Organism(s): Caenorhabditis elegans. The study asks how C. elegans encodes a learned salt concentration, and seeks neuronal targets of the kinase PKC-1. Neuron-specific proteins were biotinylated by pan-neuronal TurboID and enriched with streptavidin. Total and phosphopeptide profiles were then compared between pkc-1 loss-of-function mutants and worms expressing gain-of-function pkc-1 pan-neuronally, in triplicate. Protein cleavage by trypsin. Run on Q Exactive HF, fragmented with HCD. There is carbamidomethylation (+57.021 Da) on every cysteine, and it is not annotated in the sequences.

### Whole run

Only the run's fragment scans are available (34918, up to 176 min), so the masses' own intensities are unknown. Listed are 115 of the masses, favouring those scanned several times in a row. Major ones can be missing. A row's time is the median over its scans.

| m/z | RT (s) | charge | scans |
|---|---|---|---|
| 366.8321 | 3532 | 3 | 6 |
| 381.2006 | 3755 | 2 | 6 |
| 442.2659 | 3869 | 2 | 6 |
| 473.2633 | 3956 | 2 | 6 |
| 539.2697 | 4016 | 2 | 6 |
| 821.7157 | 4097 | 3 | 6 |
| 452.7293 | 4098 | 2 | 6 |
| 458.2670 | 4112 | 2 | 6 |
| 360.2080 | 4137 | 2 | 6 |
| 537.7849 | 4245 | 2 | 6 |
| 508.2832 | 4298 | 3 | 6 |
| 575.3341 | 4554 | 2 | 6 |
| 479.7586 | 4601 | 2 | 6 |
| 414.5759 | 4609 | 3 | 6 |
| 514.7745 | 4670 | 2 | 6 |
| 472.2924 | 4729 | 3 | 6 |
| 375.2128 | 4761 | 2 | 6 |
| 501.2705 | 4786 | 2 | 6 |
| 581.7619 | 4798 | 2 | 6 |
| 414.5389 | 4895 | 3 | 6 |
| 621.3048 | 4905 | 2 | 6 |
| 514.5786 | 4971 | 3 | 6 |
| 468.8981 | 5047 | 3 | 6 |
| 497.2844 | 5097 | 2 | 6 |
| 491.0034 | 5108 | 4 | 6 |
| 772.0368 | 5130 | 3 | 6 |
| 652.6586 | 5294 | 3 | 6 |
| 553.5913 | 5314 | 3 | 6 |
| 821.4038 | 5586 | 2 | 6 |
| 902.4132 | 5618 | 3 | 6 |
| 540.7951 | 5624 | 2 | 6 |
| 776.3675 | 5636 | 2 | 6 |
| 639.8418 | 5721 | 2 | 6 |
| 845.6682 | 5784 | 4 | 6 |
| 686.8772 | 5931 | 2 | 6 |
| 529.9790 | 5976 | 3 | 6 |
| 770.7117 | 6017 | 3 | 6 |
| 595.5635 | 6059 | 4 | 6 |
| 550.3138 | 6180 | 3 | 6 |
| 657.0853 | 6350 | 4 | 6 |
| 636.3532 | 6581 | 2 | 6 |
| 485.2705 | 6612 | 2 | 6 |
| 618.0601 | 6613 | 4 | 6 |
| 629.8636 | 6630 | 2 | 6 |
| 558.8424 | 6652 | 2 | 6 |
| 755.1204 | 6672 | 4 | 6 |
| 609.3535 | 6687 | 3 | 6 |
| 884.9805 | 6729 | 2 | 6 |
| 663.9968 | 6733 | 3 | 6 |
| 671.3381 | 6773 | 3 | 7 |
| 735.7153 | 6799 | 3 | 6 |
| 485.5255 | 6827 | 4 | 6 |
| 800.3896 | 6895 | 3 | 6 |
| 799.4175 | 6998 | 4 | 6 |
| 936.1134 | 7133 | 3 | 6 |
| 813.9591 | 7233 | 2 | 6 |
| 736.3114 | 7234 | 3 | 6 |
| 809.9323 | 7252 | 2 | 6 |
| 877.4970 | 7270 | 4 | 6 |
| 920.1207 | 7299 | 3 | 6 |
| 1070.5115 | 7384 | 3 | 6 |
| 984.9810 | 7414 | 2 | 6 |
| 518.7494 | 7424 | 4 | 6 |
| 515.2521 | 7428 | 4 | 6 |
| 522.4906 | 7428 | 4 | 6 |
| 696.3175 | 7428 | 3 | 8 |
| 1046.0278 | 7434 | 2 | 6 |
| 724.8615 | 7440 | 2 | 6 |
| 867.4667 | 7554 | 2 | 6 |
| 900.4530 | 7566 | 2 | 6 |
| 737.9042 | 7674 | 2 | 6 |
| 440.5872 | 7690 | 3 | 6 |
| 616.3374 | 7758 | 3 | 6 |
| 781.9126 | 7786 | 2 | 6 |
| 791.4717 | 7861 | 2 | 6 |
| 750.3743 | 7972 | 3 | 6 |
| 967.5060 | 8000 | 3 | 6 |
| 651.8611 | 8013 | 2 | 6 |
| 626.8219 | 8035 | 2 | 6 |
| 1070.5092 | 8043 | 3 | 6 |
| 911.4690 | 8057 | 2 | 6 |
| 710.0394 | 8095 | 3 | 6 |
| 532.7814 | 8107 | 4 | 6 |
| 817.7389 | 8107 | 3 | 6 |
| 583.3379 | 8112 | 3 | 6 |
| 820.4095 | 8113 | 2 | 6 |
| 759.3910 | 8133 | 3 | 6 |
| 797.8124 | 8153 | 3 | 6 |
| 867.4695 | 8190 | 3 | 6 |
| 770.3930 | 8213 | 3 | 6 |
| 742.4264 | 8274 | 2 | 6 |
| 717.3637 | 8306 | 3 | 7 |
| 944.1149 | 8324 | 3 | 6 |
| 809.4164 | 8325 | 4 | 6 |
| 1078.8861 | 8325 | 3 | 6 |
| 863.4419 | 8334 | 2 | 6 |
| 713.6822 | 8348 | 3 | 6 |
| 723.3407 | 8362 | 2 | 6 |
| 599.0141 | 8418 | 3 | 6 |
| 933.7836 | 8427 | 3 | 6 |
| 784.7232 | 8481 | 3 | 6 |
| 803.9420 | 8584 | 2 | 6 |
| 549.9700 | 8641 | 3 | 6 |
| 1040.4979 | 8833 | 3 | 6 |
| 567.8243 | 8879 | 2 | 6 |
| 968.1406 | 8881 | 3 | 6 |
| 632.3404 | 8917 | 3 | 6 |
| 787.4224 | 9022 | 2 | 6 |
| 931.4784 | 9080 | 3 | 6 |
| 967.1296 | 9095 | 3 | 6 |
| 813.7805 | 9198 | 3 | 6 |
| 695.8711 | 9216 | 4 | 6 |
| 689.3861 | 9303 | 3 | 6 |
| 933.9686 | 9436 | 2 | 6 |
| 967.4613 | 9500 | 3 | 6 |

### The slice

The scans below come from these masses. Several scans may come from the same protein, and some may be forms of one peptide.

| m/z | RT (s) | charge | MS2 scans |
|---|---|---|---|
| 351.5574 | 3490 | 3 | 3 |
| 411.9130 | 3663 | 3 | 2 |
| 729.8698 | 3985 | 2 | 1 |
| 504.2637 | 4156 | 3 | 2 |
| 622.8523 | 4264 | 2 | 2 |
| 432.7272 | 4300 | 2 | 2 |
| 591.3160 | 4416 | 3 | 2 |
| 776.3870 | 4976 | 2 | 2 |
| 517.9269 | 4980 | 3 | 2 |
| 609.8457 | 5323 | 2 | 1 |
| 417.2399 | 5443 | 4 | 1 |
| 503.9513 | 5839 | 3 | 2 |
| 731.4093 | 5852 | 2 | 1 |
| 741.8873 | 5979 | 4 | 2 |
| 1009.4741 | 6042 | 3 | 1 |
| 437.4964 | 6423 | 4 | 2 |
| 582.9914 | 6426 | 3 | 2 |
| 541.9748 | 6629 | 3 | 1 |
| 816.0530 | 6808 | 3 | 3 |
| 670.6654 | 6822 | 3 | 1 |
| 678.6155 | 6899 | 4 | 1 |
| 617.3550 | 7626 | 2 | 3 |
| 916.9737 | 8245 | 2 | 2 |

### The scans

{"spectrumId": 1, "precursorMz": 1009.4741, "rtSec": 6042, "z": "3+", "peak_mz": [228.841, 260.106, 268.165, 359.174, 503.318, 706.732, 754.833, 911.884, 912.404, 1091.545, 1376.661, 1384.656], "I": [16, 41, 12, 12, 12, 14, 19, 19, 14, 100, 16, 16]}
Top candidate: VCVFGDQHHLDEAAAGDIPSMSADDLKK
Confidence in the match: strong, 90%
Source protein: Large ribosomal subunit protein uL1 (rpl-10a, Q9N4I4)
Fragment matches: 1091.545 y10, 260.106 b2, 911.884 b17 2+, 754.833 b13 2+, 1376.661 y13, 503.318 y4, 359.174 b3

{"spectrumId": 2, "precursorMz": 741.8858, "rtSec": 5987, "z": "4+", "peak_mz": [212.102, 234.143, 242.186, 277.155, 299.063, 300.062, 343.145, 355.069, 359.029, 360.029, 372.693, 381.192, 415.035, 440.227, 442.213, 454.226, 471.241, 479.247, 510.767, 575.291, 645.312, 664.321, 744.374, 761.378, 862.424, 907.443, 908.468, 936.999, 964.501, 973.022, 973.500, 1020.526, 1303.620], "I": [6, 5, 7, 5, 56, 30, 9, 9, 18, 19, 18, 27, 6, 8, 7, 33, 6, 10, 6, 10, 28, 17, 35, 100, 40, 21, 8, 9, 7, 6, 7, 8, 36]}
Top candidate: ALADHHVYLEGTLLKPNMVTPGQSSASK
Confidence in the match: strong, 90%
Source protein: Fructose-bisphosphate aldolase 2 (aldo-2, P46563)
Fragment matches: 761.378 y8, 862.424 y9, 1303.620 y13, 744.374 b7, 454.226 b8 2+, 645.312 b6, 381.192 y8 2+, 907.443 b8, 372.693 b7 2+, 664.321 y7, 479.247 y5, 575.291 b10 2+, 343.145 internal PNM, 936.999 b17 2+, 908.468 y18 2+, 1020.526 b9, 242.186 internal LK, 442.213 internal PNMV, 964.501 y19-NH3 2+, 973.022 y19 2+, 212.102 internal PN, 471.241 internal KPNM, 510.767 b9 2+, 277.155 internal YL, 234.143 y2

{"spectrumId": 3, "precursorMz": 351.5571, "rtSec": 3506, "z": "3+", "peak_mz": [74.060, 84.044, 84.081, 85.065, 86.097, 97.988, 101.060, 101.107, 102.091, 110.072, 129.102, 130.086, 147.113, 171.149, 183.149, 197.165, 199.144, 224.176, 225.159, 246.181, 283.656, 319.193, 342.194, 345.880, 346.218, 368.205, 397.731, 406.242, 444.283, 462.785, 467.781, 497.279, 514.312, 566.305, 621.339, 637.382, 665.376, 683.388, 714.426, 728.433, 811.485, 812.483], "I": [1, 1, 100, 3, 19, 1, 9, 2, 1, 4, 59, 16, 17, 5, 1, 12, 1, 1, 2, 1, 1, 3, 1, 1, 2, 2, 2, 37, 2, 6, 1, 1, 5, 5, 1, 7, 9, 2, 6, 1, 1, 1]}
Top candidate: KLPNRPTVK
Confidence in the match: very strong, 99%
Source protein: Dolichyl-diphosphooligosaccharide--protein glycosyltransferase subunit stt-3 (stt-3, P46975)
Fragment matches: 84.081 imm(K-NH3), 129.102 y1-H2O, 406.242 y7 2+, 86.097 imm(L/I), 147.113 y1, 130.086 y1-NH3, 665.376 internal PNRPTV, 462.785 y8 2+, 714.426 y6, 566.305 internal PNRPT, 225.159 b2-NH3, 101.107 a1, 368.205 internal PNR, 444.283 y4, 346.218 precursor-NH3 3+ isotope, 397.731 y7-NH3 2+, 246.181 y2, 224.176 b2-H2O, 345.880 precursor-NH3 3+, 811.485 y7, 74.060 y1 2+

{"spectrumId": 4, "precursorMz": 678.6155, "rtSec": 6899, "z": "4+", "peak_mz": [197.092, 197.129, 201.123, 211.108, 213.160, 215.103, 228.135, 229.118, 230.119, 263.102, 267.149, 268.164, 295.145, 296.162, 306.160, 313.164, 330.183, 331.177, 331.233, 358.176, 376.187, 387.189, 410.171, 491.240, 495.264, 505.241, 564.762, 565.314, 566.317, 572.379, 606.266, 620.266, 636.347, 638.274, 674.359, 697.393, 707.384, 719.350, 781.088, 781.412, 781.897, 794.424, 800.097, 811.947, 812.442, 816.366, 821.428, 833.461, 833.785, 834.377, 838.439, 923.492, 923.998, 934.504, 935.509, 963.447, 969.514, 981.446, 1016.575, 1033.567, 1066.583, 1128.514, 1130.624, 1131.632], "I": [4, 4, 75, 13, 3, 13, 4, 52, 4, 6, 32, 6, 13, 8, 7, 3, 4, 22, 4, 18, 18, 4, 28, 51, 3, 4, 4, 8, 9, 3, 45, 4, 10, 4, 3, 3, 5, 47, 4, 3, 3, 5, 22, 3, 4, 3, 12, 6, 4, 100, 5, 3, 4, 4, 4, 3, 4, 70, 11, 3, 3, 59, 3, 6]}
Top candidate: (ac)-ATVGGAFKDSLTQAQKDELHQIALK
Confidence in the match: strong, 90%
Source protein: Fructose-bisphosphate aldolase 2 (aldo-2, P46563)
Fragment matches: 800.097 y22 3+, 215.103 b2, 296.162 b3-H2O, 812.442 y14 2+ isotope, 331.233 y3, 969.514 y17 2+, 197.092 b2-H2O, 781.088 y21 3+, 674.359 precursor-NH3 4+, 1066.583 y9, 572.379 y5, 811.947 y14 2+, 697.393 y12 2+, 1033.567 y18 2+
Probably co-isolated: VTADVGVTSAPVINAAGVFSR [z=3] - 201.123 b2, 387.189 b4, 636.347 y6, 707.384 y7, 821.428 y8, 934.504 y9, 1130.624 y11

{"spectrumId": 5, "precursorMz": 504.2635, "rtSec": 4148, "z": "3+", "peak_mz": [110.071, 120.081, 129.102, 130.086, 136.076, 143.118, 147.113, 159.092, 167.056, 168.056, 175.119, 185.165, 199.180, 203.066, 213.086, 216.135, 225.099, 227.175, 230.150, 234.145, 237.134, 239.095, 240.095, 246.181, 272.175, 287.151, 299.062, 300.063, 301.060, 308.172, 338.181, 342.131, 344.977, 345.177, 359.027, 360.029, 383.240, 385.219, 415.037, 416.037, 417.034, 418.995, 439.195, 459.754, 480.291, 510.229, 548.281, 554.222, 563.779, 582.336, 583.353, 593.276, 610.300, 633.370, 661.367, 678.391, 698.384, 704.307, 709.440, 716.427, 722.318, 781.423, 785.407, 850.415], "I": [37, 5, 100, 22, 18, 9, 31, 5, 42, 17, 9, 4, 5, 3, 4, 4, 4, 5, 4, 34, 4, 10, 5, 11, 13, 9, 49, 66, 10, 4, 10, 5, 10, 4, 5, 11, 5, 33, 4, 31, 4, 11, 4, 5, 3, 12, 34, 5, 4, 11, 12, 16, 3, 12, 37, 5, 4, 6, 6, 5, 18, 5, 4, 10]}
Top candidate: RIDYLKETEESK
Confidence in the match: very strong, 99%
Source protein: ATP synthase F(0) complex subunit B2, mitochondrial (asb-2, Q19126)
Fragment matches: 129.102 y1-H2O, 661.367 b5, 234.145 y2, 548.281 b4, 385.219 b3, 147.113 y1, 130.086 y1-NH3, 136.076 imm(Y), 722.318 y6, 593.276 y5, 633.370 a5, 850.415 y7, 704.307 y6-H2O, 459.754 b7 2+, 216.135 y2-H2O, 345.177 y3-H2O, 563.779 y9 2+

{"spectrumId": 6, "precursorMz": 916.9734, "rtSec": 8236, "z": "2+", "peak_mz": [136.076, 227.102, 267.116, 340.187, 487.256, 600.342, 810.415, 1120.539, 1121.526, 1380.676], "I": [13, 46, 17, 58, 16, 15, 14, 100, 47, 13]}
Top candidate: LPEIFIPETADVFEGR
Confidence in the match: strong, 90%
Source protein: Calponin-homology (CH) domain-containing protein (pes-7, O17772)
Fragment matches: 1120.539 y10, 340.187 b3, 227.102 internal PE, 487.256 internal PEIF, 600.342 b5, 1380.676 y12

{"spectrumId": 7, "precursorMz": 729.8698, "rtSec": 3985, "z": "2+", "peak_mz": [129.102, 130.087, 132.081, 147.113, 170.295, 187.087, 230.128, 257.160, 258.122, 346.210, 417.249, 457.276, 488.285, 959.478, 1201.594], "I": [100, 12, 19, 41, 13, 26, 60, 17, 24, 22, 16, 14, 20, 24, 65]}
Top candidate: AWGGKDENIAAAQK
Confidence in the match: strong, 90%
Source protein: Fructose-bisphosphate aldolase 2 (aldo-2, P46563)
Fragment matches: 129.102 y1-H2O, 1201.594 y12, 230.128 a2, 147.113 y1, 258.122 b2, 959.478 y9, 346.210 y3, 488.285 y5, 257.160 y2-H2O, 417.249 y4, 130.087 y1-NH3

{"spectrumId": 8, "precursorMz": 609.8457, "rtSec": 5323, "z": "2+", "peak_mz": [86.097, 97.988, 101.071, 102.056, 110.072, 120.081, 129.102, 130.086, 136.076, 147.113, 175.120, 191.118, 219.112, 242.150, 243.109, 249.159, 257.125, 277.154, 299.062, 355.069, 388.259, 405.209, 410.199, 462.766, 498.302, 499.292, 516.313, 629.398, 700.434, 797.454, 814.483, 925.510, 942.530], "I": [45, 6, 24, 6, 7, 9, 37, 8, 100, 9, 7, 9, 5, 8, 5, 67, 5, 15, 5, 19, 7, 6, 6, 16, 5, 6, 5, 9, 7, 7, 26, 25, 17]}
Top candidate: YLQNAIQQLK
Confidence in the match: very strong, 99%
Source protein: ATP synthase F(0) complex subunit B2, mitochondrial (asb-2, Q19126)
Fragment matches: 136.076 imm(Y), 249.159 a2, 86.097 imm(L/I), 129.102 y1-H2O, 814.483 y7, 925.510 y8-NH3, 101.071 imm(Q), 942.530 y8, 277.154 b2, 629.398 y5, 147.113 y1, 242.150 internal LQ, 130.086 y1-NH3, 700.434 y6, 388.259 y3, 797.454 y7-NH3, 405.209 b3, 499.292 y4-NH3, 516.313 y4, 243.109 internal QN, 498.302 y4-H2O, 257.125 internal QQ

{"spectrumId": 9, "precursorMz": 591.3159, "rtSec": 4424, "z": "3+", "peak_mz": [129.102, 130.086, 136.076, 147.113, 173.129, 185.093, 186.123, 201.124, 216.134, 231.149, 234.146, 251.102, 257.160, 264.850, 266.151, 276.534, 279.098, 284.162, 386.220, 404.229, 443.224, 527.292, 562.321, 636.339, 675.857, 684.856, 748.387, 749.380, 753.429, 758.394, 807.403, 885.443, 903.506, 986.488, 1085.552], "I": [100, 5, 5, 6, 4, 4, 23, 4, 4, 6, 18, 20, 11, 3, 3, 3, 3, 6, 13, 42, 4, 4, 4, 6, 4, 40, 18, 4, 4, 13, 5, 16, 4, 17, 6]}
Top candidate: AGKFPSVVTHGESLQSK
Confidence in the match: very strong, 99%
Source protein: Large ribosomal subunit protein uL1 (rpl-10a, Q9N4I4)
Fragment matches: 129.102 y1-H2O, 404.229 b4, 684.856 y13 2+, 186.123 internal GK, 234.146 y2, 748.387 y7, 986.488 y9, 885.443 y8, 758.394 y14 2+, 386.220 b4-H2O, 257.160 b3, 636.339 y12 2+, 1085.552 y10, 284.162 internal PSV, 147.113 y1, 130.086 y1-NH3, 185.093 internal PS, 675.857 y13-H2O 2+, 749.380 y14-H2O 2+, 562.321 y5, 201.124 internal VT, 443.224 y8 2+, 216.134 y2-H2O, 173.129 internal VT-CO, 266.151 internal PSV-H2O

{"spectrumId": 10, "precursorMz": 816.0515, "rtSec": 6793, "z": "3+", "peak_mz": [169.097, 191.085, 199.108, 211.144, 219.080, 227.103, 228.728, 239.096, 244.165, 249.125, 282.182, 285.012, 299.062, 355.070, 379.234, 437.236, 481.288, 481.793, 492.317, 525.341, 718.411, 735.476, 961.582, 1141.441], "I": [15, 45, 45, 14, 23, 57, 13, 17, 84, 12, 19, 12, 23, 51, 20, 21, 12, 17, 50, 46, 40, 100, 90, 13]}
Top candidate: SMFEDCNKEWSAPEPLPAIPK
Confidence in the match: strong, 90%
Source protein: ATP synthase F(0) complex subunit B2, mitochondrial (asb-2, Q19126)
Fragment matches: 735.476 y7, 961.582 y9, 244.165 y2, 227.103 internal PE, 492.317 internal PLPAI, 525.341 y5, 191.085 a2, 199.108 internal PE-CO, 219.080 b2, 379.234 internal PLPA, 282.182 internal LPA, 169.097 internal AP, 211.144 internal PL, 1141.441 b9, 481.288 y9 2+

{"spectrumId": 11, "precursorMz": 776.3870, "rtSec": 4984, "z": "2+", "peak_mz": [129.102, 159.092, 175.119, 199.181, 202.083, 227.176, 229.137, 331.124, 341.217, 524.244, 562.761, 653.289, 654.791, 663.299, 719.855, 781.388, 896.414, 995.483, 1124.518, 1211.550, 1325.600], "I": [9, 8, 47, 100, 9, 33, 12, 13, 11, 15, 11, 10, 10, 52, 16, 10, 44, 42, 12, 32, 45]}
Top candidate: LINSEVDKEFSDR
Confidence in the match: very strong, 99%
Source protein: ATP synthase F(0) complex subunit B2, mitochondrial (asb-2, Q19126)
Fragment matches: 199.181 a2, 663.299 y11 2+, 175.119 y1, 1325.600 y11, 896.414 y7, 995.483 y8, 227.176 b2, 1211.550 y10, 719.855 y12 2+, 524.244 y4, 331.124 internal NSE, 1124.518 y9, 341.217 b3, 562.761 y9 2+, 781.388 y6, 654.791 y11-NH3 2+, 653.289 y5, 202.083 internal NS

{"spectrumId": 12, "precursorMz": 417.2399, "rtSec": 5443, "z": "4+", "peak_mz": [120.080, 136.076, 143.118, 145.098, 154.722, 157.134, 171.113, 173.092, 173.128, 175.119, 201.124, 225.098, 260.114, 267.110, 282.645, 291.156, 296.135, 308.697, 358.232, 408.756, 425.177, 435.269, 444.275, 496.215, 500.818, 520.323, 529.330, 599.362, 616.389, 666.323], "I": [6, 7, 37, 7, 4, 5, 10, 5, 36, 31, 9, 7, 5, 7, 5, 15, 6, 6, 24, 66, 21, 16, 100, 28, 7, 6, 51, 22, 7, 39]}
Top candidate: ASHEAIGLATVTALRR
Confidence in the match: very strong, 99%
Source protein: Fructose-bisphosphate aldolase 2 (aldo-2, P46563)
Fragment matches: 444.275 y8 2+, 408.756 y7 2+, 529.330 y10 2+, 666.323 b7, 143.118 internal IG-CO, 173.128 internal TV-CO, 175.119 y1, 496.215 b5, 358.232 y6 2+, 599.362 y5-NH3, 425.177 b4, 435.269 y8-H2O 2+, 171.113 internal IG, 201.124 internal TV, 225.098 internal SH, 500.818 y9 2+, 616.389 y5, 267.110 internal HE, 145.098 internal AT-CO, 520.323 y10-H2O 2+, 296.135 b3, 308.697 y5 2+, 173.092 internal AT

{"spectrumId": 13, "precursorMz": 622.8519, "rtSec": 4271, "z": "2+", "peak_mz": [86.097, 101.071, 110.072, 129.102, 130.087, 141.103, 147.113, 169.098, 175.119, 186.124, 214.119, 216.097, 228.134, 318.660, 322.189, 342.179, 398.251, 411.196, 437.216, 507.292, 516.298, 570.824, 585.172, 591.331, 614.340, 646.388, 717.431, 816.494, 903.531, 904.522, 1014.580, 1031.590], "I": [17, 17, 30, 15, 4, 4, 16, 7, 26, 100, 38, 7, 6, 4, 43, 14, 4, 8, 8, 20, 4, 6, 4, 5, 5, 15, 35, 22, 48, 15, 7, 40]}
Top candidate: NVQSVATELKR
Confidence in the match: very strong, 99%
Source protein: ATP synthase F(0) complex subunit B2, mitochondrial (asb-2, Q19126)
Fragment matches: 186.124 a2, 903.531 y8, 1031.590 y9, 214.119 b2, 717.431 y6, 175.119 y1, 816.494 y7, 507.292 y9-H2O 2+, 101.071 imm(Q), 86.097 imm(L/I), 646.388 y5, 342.179 b3, 411.196 b4-H2O, 216.097 internal QS, 228.134 internal VQ, 614.340 precursor-NH3 2+, 516.298 y9 2+

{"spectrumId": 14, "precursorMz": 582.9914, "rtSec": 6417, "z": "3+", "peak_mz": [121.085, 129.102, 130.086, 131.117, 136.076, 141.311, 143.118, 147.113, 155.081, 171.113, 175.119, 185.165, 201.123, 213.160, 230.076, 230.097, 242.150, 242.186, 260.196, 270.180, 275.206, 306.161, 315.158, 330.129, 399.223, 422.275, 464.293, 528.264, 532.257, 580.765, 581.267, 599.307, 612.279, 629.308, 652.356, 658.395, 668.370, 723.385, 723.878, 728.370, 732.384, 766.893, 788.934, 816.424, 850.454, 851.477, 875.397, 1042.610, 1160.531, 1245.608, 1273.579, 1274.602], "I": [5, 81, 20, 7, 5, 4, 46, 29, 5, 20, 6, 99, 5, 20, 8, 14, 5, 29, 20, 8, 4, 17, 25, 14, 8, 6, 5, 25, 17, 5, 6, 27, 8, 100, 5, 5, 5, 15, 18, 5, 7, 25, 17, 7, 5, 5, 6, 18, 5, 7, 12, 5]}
Top candidate: GLIQEDLKEAVEFKK
Confidence in the match: very strong, 99%
Source protein: ATP synthase F(0) complex subunit B2, mitochondrial (asb-2, Q19126)
Fragment matches: 129.102 y1-H2O, 143.118 a2, 147.113 y1, 171.113 b2, 130.086 y1-NH3, 723.878 y12-NH3 2+, 788.934 y13 2+, 723.385 y12-H2O 2+, 732.384 y12 2+, 422.275 y3, 850.454 y7, 668.370 y11 2+, 728.370 b13-NH3 2+, 275.206 y2

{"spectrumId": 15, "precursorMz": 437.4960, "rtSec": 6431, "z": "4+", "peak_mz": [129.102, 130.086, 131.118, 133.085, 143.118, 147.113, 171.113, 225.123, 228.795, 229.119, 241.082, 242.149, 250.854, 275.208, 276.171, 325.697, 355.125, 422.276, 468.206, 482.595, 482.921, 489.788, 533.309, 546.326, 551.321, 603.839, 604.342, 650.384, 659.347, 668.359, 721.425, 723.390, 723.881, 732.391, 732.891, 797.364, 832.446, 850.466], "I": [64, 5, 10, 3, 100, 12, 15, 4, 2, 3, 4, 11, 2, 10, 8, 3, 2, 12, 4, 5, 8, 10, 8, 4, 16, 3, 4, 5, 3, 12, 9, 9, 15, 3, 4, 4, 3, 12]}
The same neutral mass as scan 14, in a different charge state and at about the same time. Recurring here: that scan's b2, y1, y2, y3, y7, y11 2+ and y12 2+.
Top candidate: GLIQEDLKEAVEFKK
Confidence in the match: very strong, 99%
Source protein: ATP synthase F(0) complex subunit B2, mitochondrial (asb-2, Q19126)
Fragment matches: 143.118 a2, 129.102 y1-H2O, 551.321 y4, 171.113 b2, 723.881 y12-NH3 2+, 422.276 y3, 147.113 y1, 850.466 y7, 668.359 y11 2+, 242.149 internal IQ, 275.208 y2, 489.788 y8 2+, 721.425 y6, 723.390 y12-H2O 2+, 276.171 internal FK, 533.309 y4-H2O, 130.086 y1-NH3, 650.384 y5, 546.326 y9 2+, 732.891 y12 2+ isotope, 732.391 y12 2+, 325.697 y5 2+, 229.119 internal DL, 603.839 y10 2+

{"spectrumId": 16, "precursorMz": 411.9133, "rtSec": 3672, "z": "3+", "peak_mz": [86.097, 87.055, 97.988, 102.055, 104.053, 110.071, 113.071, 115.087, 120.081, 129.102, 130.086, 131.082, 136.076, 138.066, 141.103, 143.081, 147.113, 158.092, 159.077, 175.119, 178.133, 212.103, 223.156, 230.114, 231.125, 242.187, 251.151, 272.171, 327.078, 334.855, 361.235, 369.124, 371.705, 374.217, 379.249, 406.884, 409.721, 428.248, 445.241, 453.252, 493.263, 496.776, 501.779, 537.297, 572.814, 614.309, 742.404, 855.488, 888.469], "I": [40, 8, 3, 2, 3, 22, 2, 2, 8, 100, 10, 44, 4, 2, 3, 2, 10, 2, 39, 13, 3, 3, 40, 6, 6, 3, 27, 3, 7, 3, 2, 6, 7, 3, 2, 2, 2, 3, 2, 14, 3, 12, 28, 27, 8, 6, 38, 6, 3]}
Top candidate: LKHIPRPNMK
Confidence in the match: strong, 90%
Source protein: Large ribosomal subunit protein uL1 (rpl-10a, Q9N4I4)
Fragment matches: 129.102 y1-H2O, 86.097 imm(L/I), 742.404 y6, 110.071 imm(H), 496.776 y8 2+, 147.113 y1, 130.086 y1-NH3, 87.055 imm(N), 371.705 y6 2+, 855.488 y7, 104.053 imm(M), 428.248 y7 2+, 242.187 b2, 374.217 y9 3+, 379.249 b3, 361.235 b3-H2O

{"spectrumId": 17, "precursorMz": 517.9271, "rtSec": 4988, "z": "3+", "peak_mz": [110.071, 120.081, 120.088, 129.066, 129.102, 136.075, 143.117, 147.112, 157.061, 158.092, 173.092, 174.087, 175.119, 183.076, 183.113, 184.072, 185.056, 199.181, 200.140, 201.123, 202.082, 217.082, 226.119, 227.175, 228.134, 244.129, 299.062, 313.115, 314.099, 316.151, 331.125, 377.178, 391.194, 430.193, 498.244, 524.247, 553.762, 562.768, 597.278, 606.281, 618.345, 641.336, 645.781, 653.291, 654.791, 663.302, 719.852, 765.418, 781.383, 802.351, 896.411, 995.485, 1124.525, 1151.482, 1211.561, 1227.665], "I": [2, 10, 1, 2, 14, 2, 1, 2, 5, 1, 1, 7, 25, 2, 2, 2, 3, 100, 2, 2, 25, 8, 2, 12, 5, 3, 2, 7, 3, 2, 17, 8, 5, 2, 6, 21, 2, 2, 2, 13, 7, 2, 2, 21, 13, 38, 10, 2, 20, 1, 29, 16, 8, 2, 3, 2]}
Same neutral mass as scan 11, at another charge and at about the same time. Shared peaks include scan 11's y6, y7, y8, y9, y9 2+, y10, y11 2+ and y12 2+.
Top candidate: LINSEVDKEFSDR
Confidence in the match: very strong, 99%
Source protein: ATP synthase F(0) complex subunit B2, mitochondrial (asb-2, Q19126)
Fragment matches: 199.181 a2, 663.302 y11 2+, 896.411 y7, 175.119 y1, 202.082 internal NS, 524.247 y4, 653.291 y5, 781.383 y6, 331.125 internal NSE, 995.485 y8, 606.281 y10 2+, 654.791 y11-NH3 2+, 227.175 b2, 719.852 y12 2+, 120.081 imm(F), 217.082 internal SE, 1124.525 y9, 377.178 y3, 174.087 internal NS-CO, 313.115 internal NSE-H2O, 498.244 y8 2+, 228.134 internal IN, 391.194 y6 2+, 1211.561 y10, 244.129 internal DK, 562.768 y9 2+, 184.072 internal NS-H2O, 316.151 internal SEV, 553.762 y9-H2O 2+, 200.140 internal IN-CO, 597.278 y10-H2O 2+, 430.193 internal NSEV, 158.092 y1-NH3

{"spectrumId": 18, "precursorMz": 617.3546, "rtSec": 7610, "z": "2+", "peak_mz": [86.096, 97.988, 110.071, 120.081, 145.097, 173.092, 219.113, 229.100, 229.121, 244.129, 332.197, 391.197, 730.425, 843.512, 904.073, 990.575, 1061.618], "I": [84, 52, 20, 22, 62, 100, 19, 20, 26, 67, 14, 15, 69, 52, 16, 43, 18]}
Top candidate: TAAFLLPIMTR
Confidence in the match: strong, 90%
Source protein: ATP-dependent RNA helicase glh-1 (glh-1, P34689)
Fragment matches: 173.092 b2, 86.096 imm(L/I), 730.425 y6, 244.129 b3, 145.097 a2, 843.512 y7, 990.575 y8, 120.081 imm(F), 219.113 internal AF, 1061.618 y9, 391.197 b4, 332.197 internal AFL

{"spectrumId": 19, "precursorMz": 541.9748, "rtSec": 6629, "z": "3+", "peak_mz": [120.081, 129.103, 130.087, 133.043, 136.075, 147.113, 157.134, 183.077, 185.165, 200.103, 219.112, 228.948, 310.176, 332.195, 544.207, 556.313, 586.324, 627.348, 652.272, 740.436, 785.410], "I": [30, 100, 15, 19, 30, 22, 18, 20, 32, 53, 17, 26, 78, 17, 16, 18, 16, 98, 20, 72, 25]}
Top candidate: AQKVTEQVLAFVYK
Confidence in the match: very strong, 99%
Source protein: Fructose-bisphosphate aldolase 2 (aldo-2, P46563)
Fragment matches: 129.103 y1-H2O, 627.348 y5, 310.176 y2, 740.436 y6, 200.103 b2, 120.081 imm(F), 136.075 imm(Y), 785.410 b7, 147.113 y1, 183.077 b2-NH3, 556.313 y4, 219.112 internal AF, 332.195 internal LAF, 130.087 y1-NH3

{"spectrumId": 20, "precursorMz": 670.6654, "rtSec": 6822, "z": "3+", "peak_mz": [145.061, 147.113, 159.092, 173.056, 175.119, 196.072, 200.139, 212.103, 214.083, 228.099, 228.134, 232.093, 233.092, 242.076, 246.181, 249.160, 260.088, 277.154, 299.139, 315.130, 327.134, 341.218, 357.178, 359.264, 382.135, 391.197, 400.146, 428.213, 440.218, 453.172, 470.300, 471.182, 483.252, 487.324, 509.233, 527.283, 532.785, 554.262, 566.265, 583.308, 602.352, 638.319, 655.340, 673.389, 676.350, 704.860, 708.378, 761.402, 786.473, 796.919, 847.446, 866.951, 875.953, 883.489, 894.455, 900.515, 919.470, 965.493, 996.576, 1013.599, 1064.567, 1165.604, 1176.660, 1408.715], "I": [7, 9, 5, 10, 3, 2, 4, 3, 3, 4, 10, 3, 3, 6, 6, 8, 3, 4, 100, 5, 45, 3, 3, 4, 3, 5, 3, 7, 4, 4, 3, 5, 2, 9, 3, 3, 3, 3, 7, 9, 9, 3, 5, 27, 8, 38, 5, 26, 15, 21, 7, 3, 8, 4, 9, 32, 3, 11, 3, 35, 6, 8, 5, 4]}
Top candidate: unassigned
Some peaks fit a peptide that may have been co-isolated: YYLNLADQLVK [z=2] - 147.113 y1, 246.181 y2, 327.134 b2, 359.264 y3, 440.218 b3, 487.324 y4, 554.262 b4, 602.352 y5, 673.389 y6, 786.473 y7, 900.515 y8, 1013.599 y9, 1176.660 y10

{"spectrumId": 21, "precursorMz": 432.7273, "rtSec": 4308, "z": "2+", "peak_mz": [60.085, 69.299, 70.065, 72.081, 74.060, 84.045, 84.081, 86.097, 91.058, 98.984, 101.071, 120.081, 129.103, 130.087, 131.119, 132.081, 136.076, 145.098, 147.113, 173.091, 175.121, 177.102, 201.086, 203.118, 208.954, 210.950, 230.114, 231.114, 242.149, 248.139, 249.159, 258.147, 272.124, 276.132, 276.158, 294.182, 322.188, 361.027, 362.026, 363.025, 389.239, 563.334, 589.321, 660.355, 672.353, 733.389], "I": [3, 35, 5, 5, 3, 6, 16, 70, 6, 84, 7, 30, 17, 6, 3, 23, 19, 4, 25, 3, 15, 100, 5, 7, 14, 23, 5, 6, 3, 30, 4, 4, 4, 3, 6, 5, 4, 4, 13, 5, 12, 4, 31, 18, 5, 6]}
Top candidate: no confident match

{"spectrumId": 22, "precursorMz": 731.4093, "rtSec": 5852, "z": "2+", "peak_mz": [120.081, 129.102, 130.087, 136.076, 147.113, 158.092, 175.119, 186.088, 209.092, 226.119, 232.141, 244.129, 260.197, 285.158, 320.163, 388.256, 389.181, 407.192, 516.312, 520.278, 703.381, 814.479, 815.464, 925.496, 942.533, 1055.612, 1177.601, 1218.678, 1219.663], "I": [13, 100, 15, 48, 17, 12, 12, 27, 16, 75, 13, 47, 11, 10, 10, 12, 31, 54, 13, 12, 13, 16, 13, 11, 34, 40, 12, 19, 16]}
Against scan 8, the neutral mass is about 243.13 Da heavier. Shared peaks include scan 8's y1, y3, y4, y7 and y8. Shifted by that mass: scan 8's b2 to 520.278 (b4 here).
Top candidate: DKYLQNAIQQLK
Confidence in the match: very strong, 99%
Source protein: ATP synthase F(0) complex subunit B2, mitochondrial (asb-2, Q19126)
Fragment matches: 129.102 y1-H2O, 226.119 b2-H2O, 407.192 b3, 136.076 imm(Y), 244.129 b2, 1055.612 y9, 942.533 y8, 389.181 b3-H2O, 186.088 internal NA, 1218.678 y10, 147.113 y1, 814.479 y7, 130.087 y1-NH3, 516.312 y4, 388.256 y3, 158.092 internal NA-CO, 520.278 b4, 260.197 y2

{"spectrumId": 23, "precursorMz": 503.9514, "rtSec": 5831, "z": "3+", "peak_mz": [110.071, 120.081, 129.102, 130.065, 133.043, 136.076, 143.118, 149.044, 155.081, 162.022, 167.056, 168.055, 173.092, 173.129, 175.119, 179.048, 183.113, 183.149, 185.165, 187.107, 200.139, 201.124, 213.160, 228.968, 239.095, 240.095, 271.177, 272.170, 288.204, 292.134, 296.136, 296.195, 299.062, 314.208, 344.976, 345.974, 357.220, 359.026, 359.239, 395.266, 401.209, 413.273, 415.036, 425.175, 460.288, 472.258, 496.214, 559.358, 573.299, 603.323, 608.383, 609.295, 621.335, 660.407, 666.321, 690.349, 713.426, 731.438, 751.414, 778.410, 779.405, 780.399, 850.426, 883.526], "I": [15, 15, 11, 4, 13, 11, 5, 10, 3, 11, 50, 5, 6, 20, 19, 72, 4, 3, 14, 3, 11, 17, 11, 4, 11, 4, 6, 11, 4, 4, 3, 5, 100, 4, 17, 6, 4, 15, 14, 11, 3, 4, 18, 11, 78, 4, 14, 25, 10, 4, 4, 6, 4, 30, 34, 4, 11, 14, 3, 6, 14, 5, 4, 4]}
Relative to scan 12, this peptide measures about 156.10 Da lighter. Recurring here: scan 12's b3, b4, b5, b7 and y1. Shifted by that mass: that scan's y5 to 460.288 (y4 here).
Top candidate: ASHEAIGLATVTALR
Confidence in the match: very strong, 99%
Source protein: Fructose-bisphosphate aldolase 2 (aldo-2, P46563)
Fragment matches: 460.288 y4, 666.321 b7, 660.407 y6, 559.358 y5, 175.119 y1, 110.071 imm(H), 779.405 b8, 731.438 y7, 359.239 y3, 496.214 b5, 425.175 b4, 713.426 y7-H2O, 609.295 b6, 271.177 y2-NH3, 850.426 b9, 288.204 y2, 357.220 y7-H2O 2+, 883.526 y9-H2O, 751.414 a8, 296.136 b3

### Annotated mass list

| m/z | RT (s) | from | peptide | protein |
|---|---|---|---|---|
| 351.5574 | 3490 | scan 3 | KLPNRPTVK | stt-3 |
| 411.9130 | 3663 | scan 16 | LKHIPRPNMK | rpl-10a |
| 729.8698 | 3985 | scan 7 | AWGGKDENIAAAQK | aldo-2 |
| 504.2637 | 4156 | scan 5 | RIDYLKETEESK | asb-2 |
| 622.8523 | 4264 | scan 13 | NVQSVATELKR | asb-2 |
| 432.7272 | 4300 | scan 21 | unknown | - |
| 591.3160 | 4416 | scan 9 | AGKFPSVVTHGESLQSK | rpl-10a |
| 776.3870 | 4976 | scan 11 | LINSEVDKEFSDR | asb-2 |
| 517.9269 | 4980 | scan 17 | LINSEVDKEFSDR | asb-2 |
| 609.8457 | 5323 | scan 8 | YLQNAIQQLK | asb-2 |
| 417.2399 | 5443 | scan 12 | ASHEAIGLATVTALRR | aldo-2 |
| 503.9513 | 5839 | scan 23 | ASHEAIGLATVTALR | aldo-2 |
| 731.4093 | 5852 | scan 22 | DKYLQNAIQQLK | asb-2 |
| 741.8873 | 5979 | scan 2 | ALADHHVYLEGTLLKPNMVTPGQSSASK | aldo-2 |
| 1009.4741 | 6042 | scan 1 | VCVFGDQHHLDEAAAGDIPSMSADDLKK | rpl-10a |
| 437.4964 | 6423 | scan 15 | GLIQEDLKEAVEFKK | asb-2 |
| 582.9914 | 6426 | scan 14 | GLIQEDLKEAVEFKK | asb-2 |
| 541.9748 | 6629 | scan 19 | AQKVTEQVLAFVYK | aldo-2 |
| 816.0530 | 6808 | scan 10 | SMFEDCNKEWSAPEPLPAIPK | asb-2 |
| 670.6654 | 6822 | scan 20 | unknown | - |
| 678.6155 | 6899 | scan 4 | (ac)-ATVGGAFKDSLTQAQKDELHQIALK | aldo-2 |
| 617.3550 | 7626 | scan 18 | TAAFLLPIMTR | glh-1 |
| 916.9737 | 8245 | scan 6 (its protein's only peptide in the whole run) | LPEIFIPETADVFEGR | pes-7 (rests on one peptide) |

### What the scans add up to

- Scans 1, 9 and 16: 3 peptides of Large ribosomal subunit protein uL1 (rpl-10a, Q9N4I4). These scans cover residues 54-91 and 130-146 of its 216 residues.
- Scans 2, 4, 7, 12, 19 and 23: 6 peptides of Fructose-bisphosphate aldolase 2 (aldo-2, P46563). These scans cover residues 2-26, 205-262 and 316-329 of its 366 residues.
- Scans 5, 8, 10, 11, 13, 14, 15, 17 and 22: 7 peptides of ATP synthase F(0) complex subunit B2, mitochondrial (asb-2, Q19126). These scans cover residues 62-82, 190-204, 239-261, 272-284 and 288-299 of its 305 residues.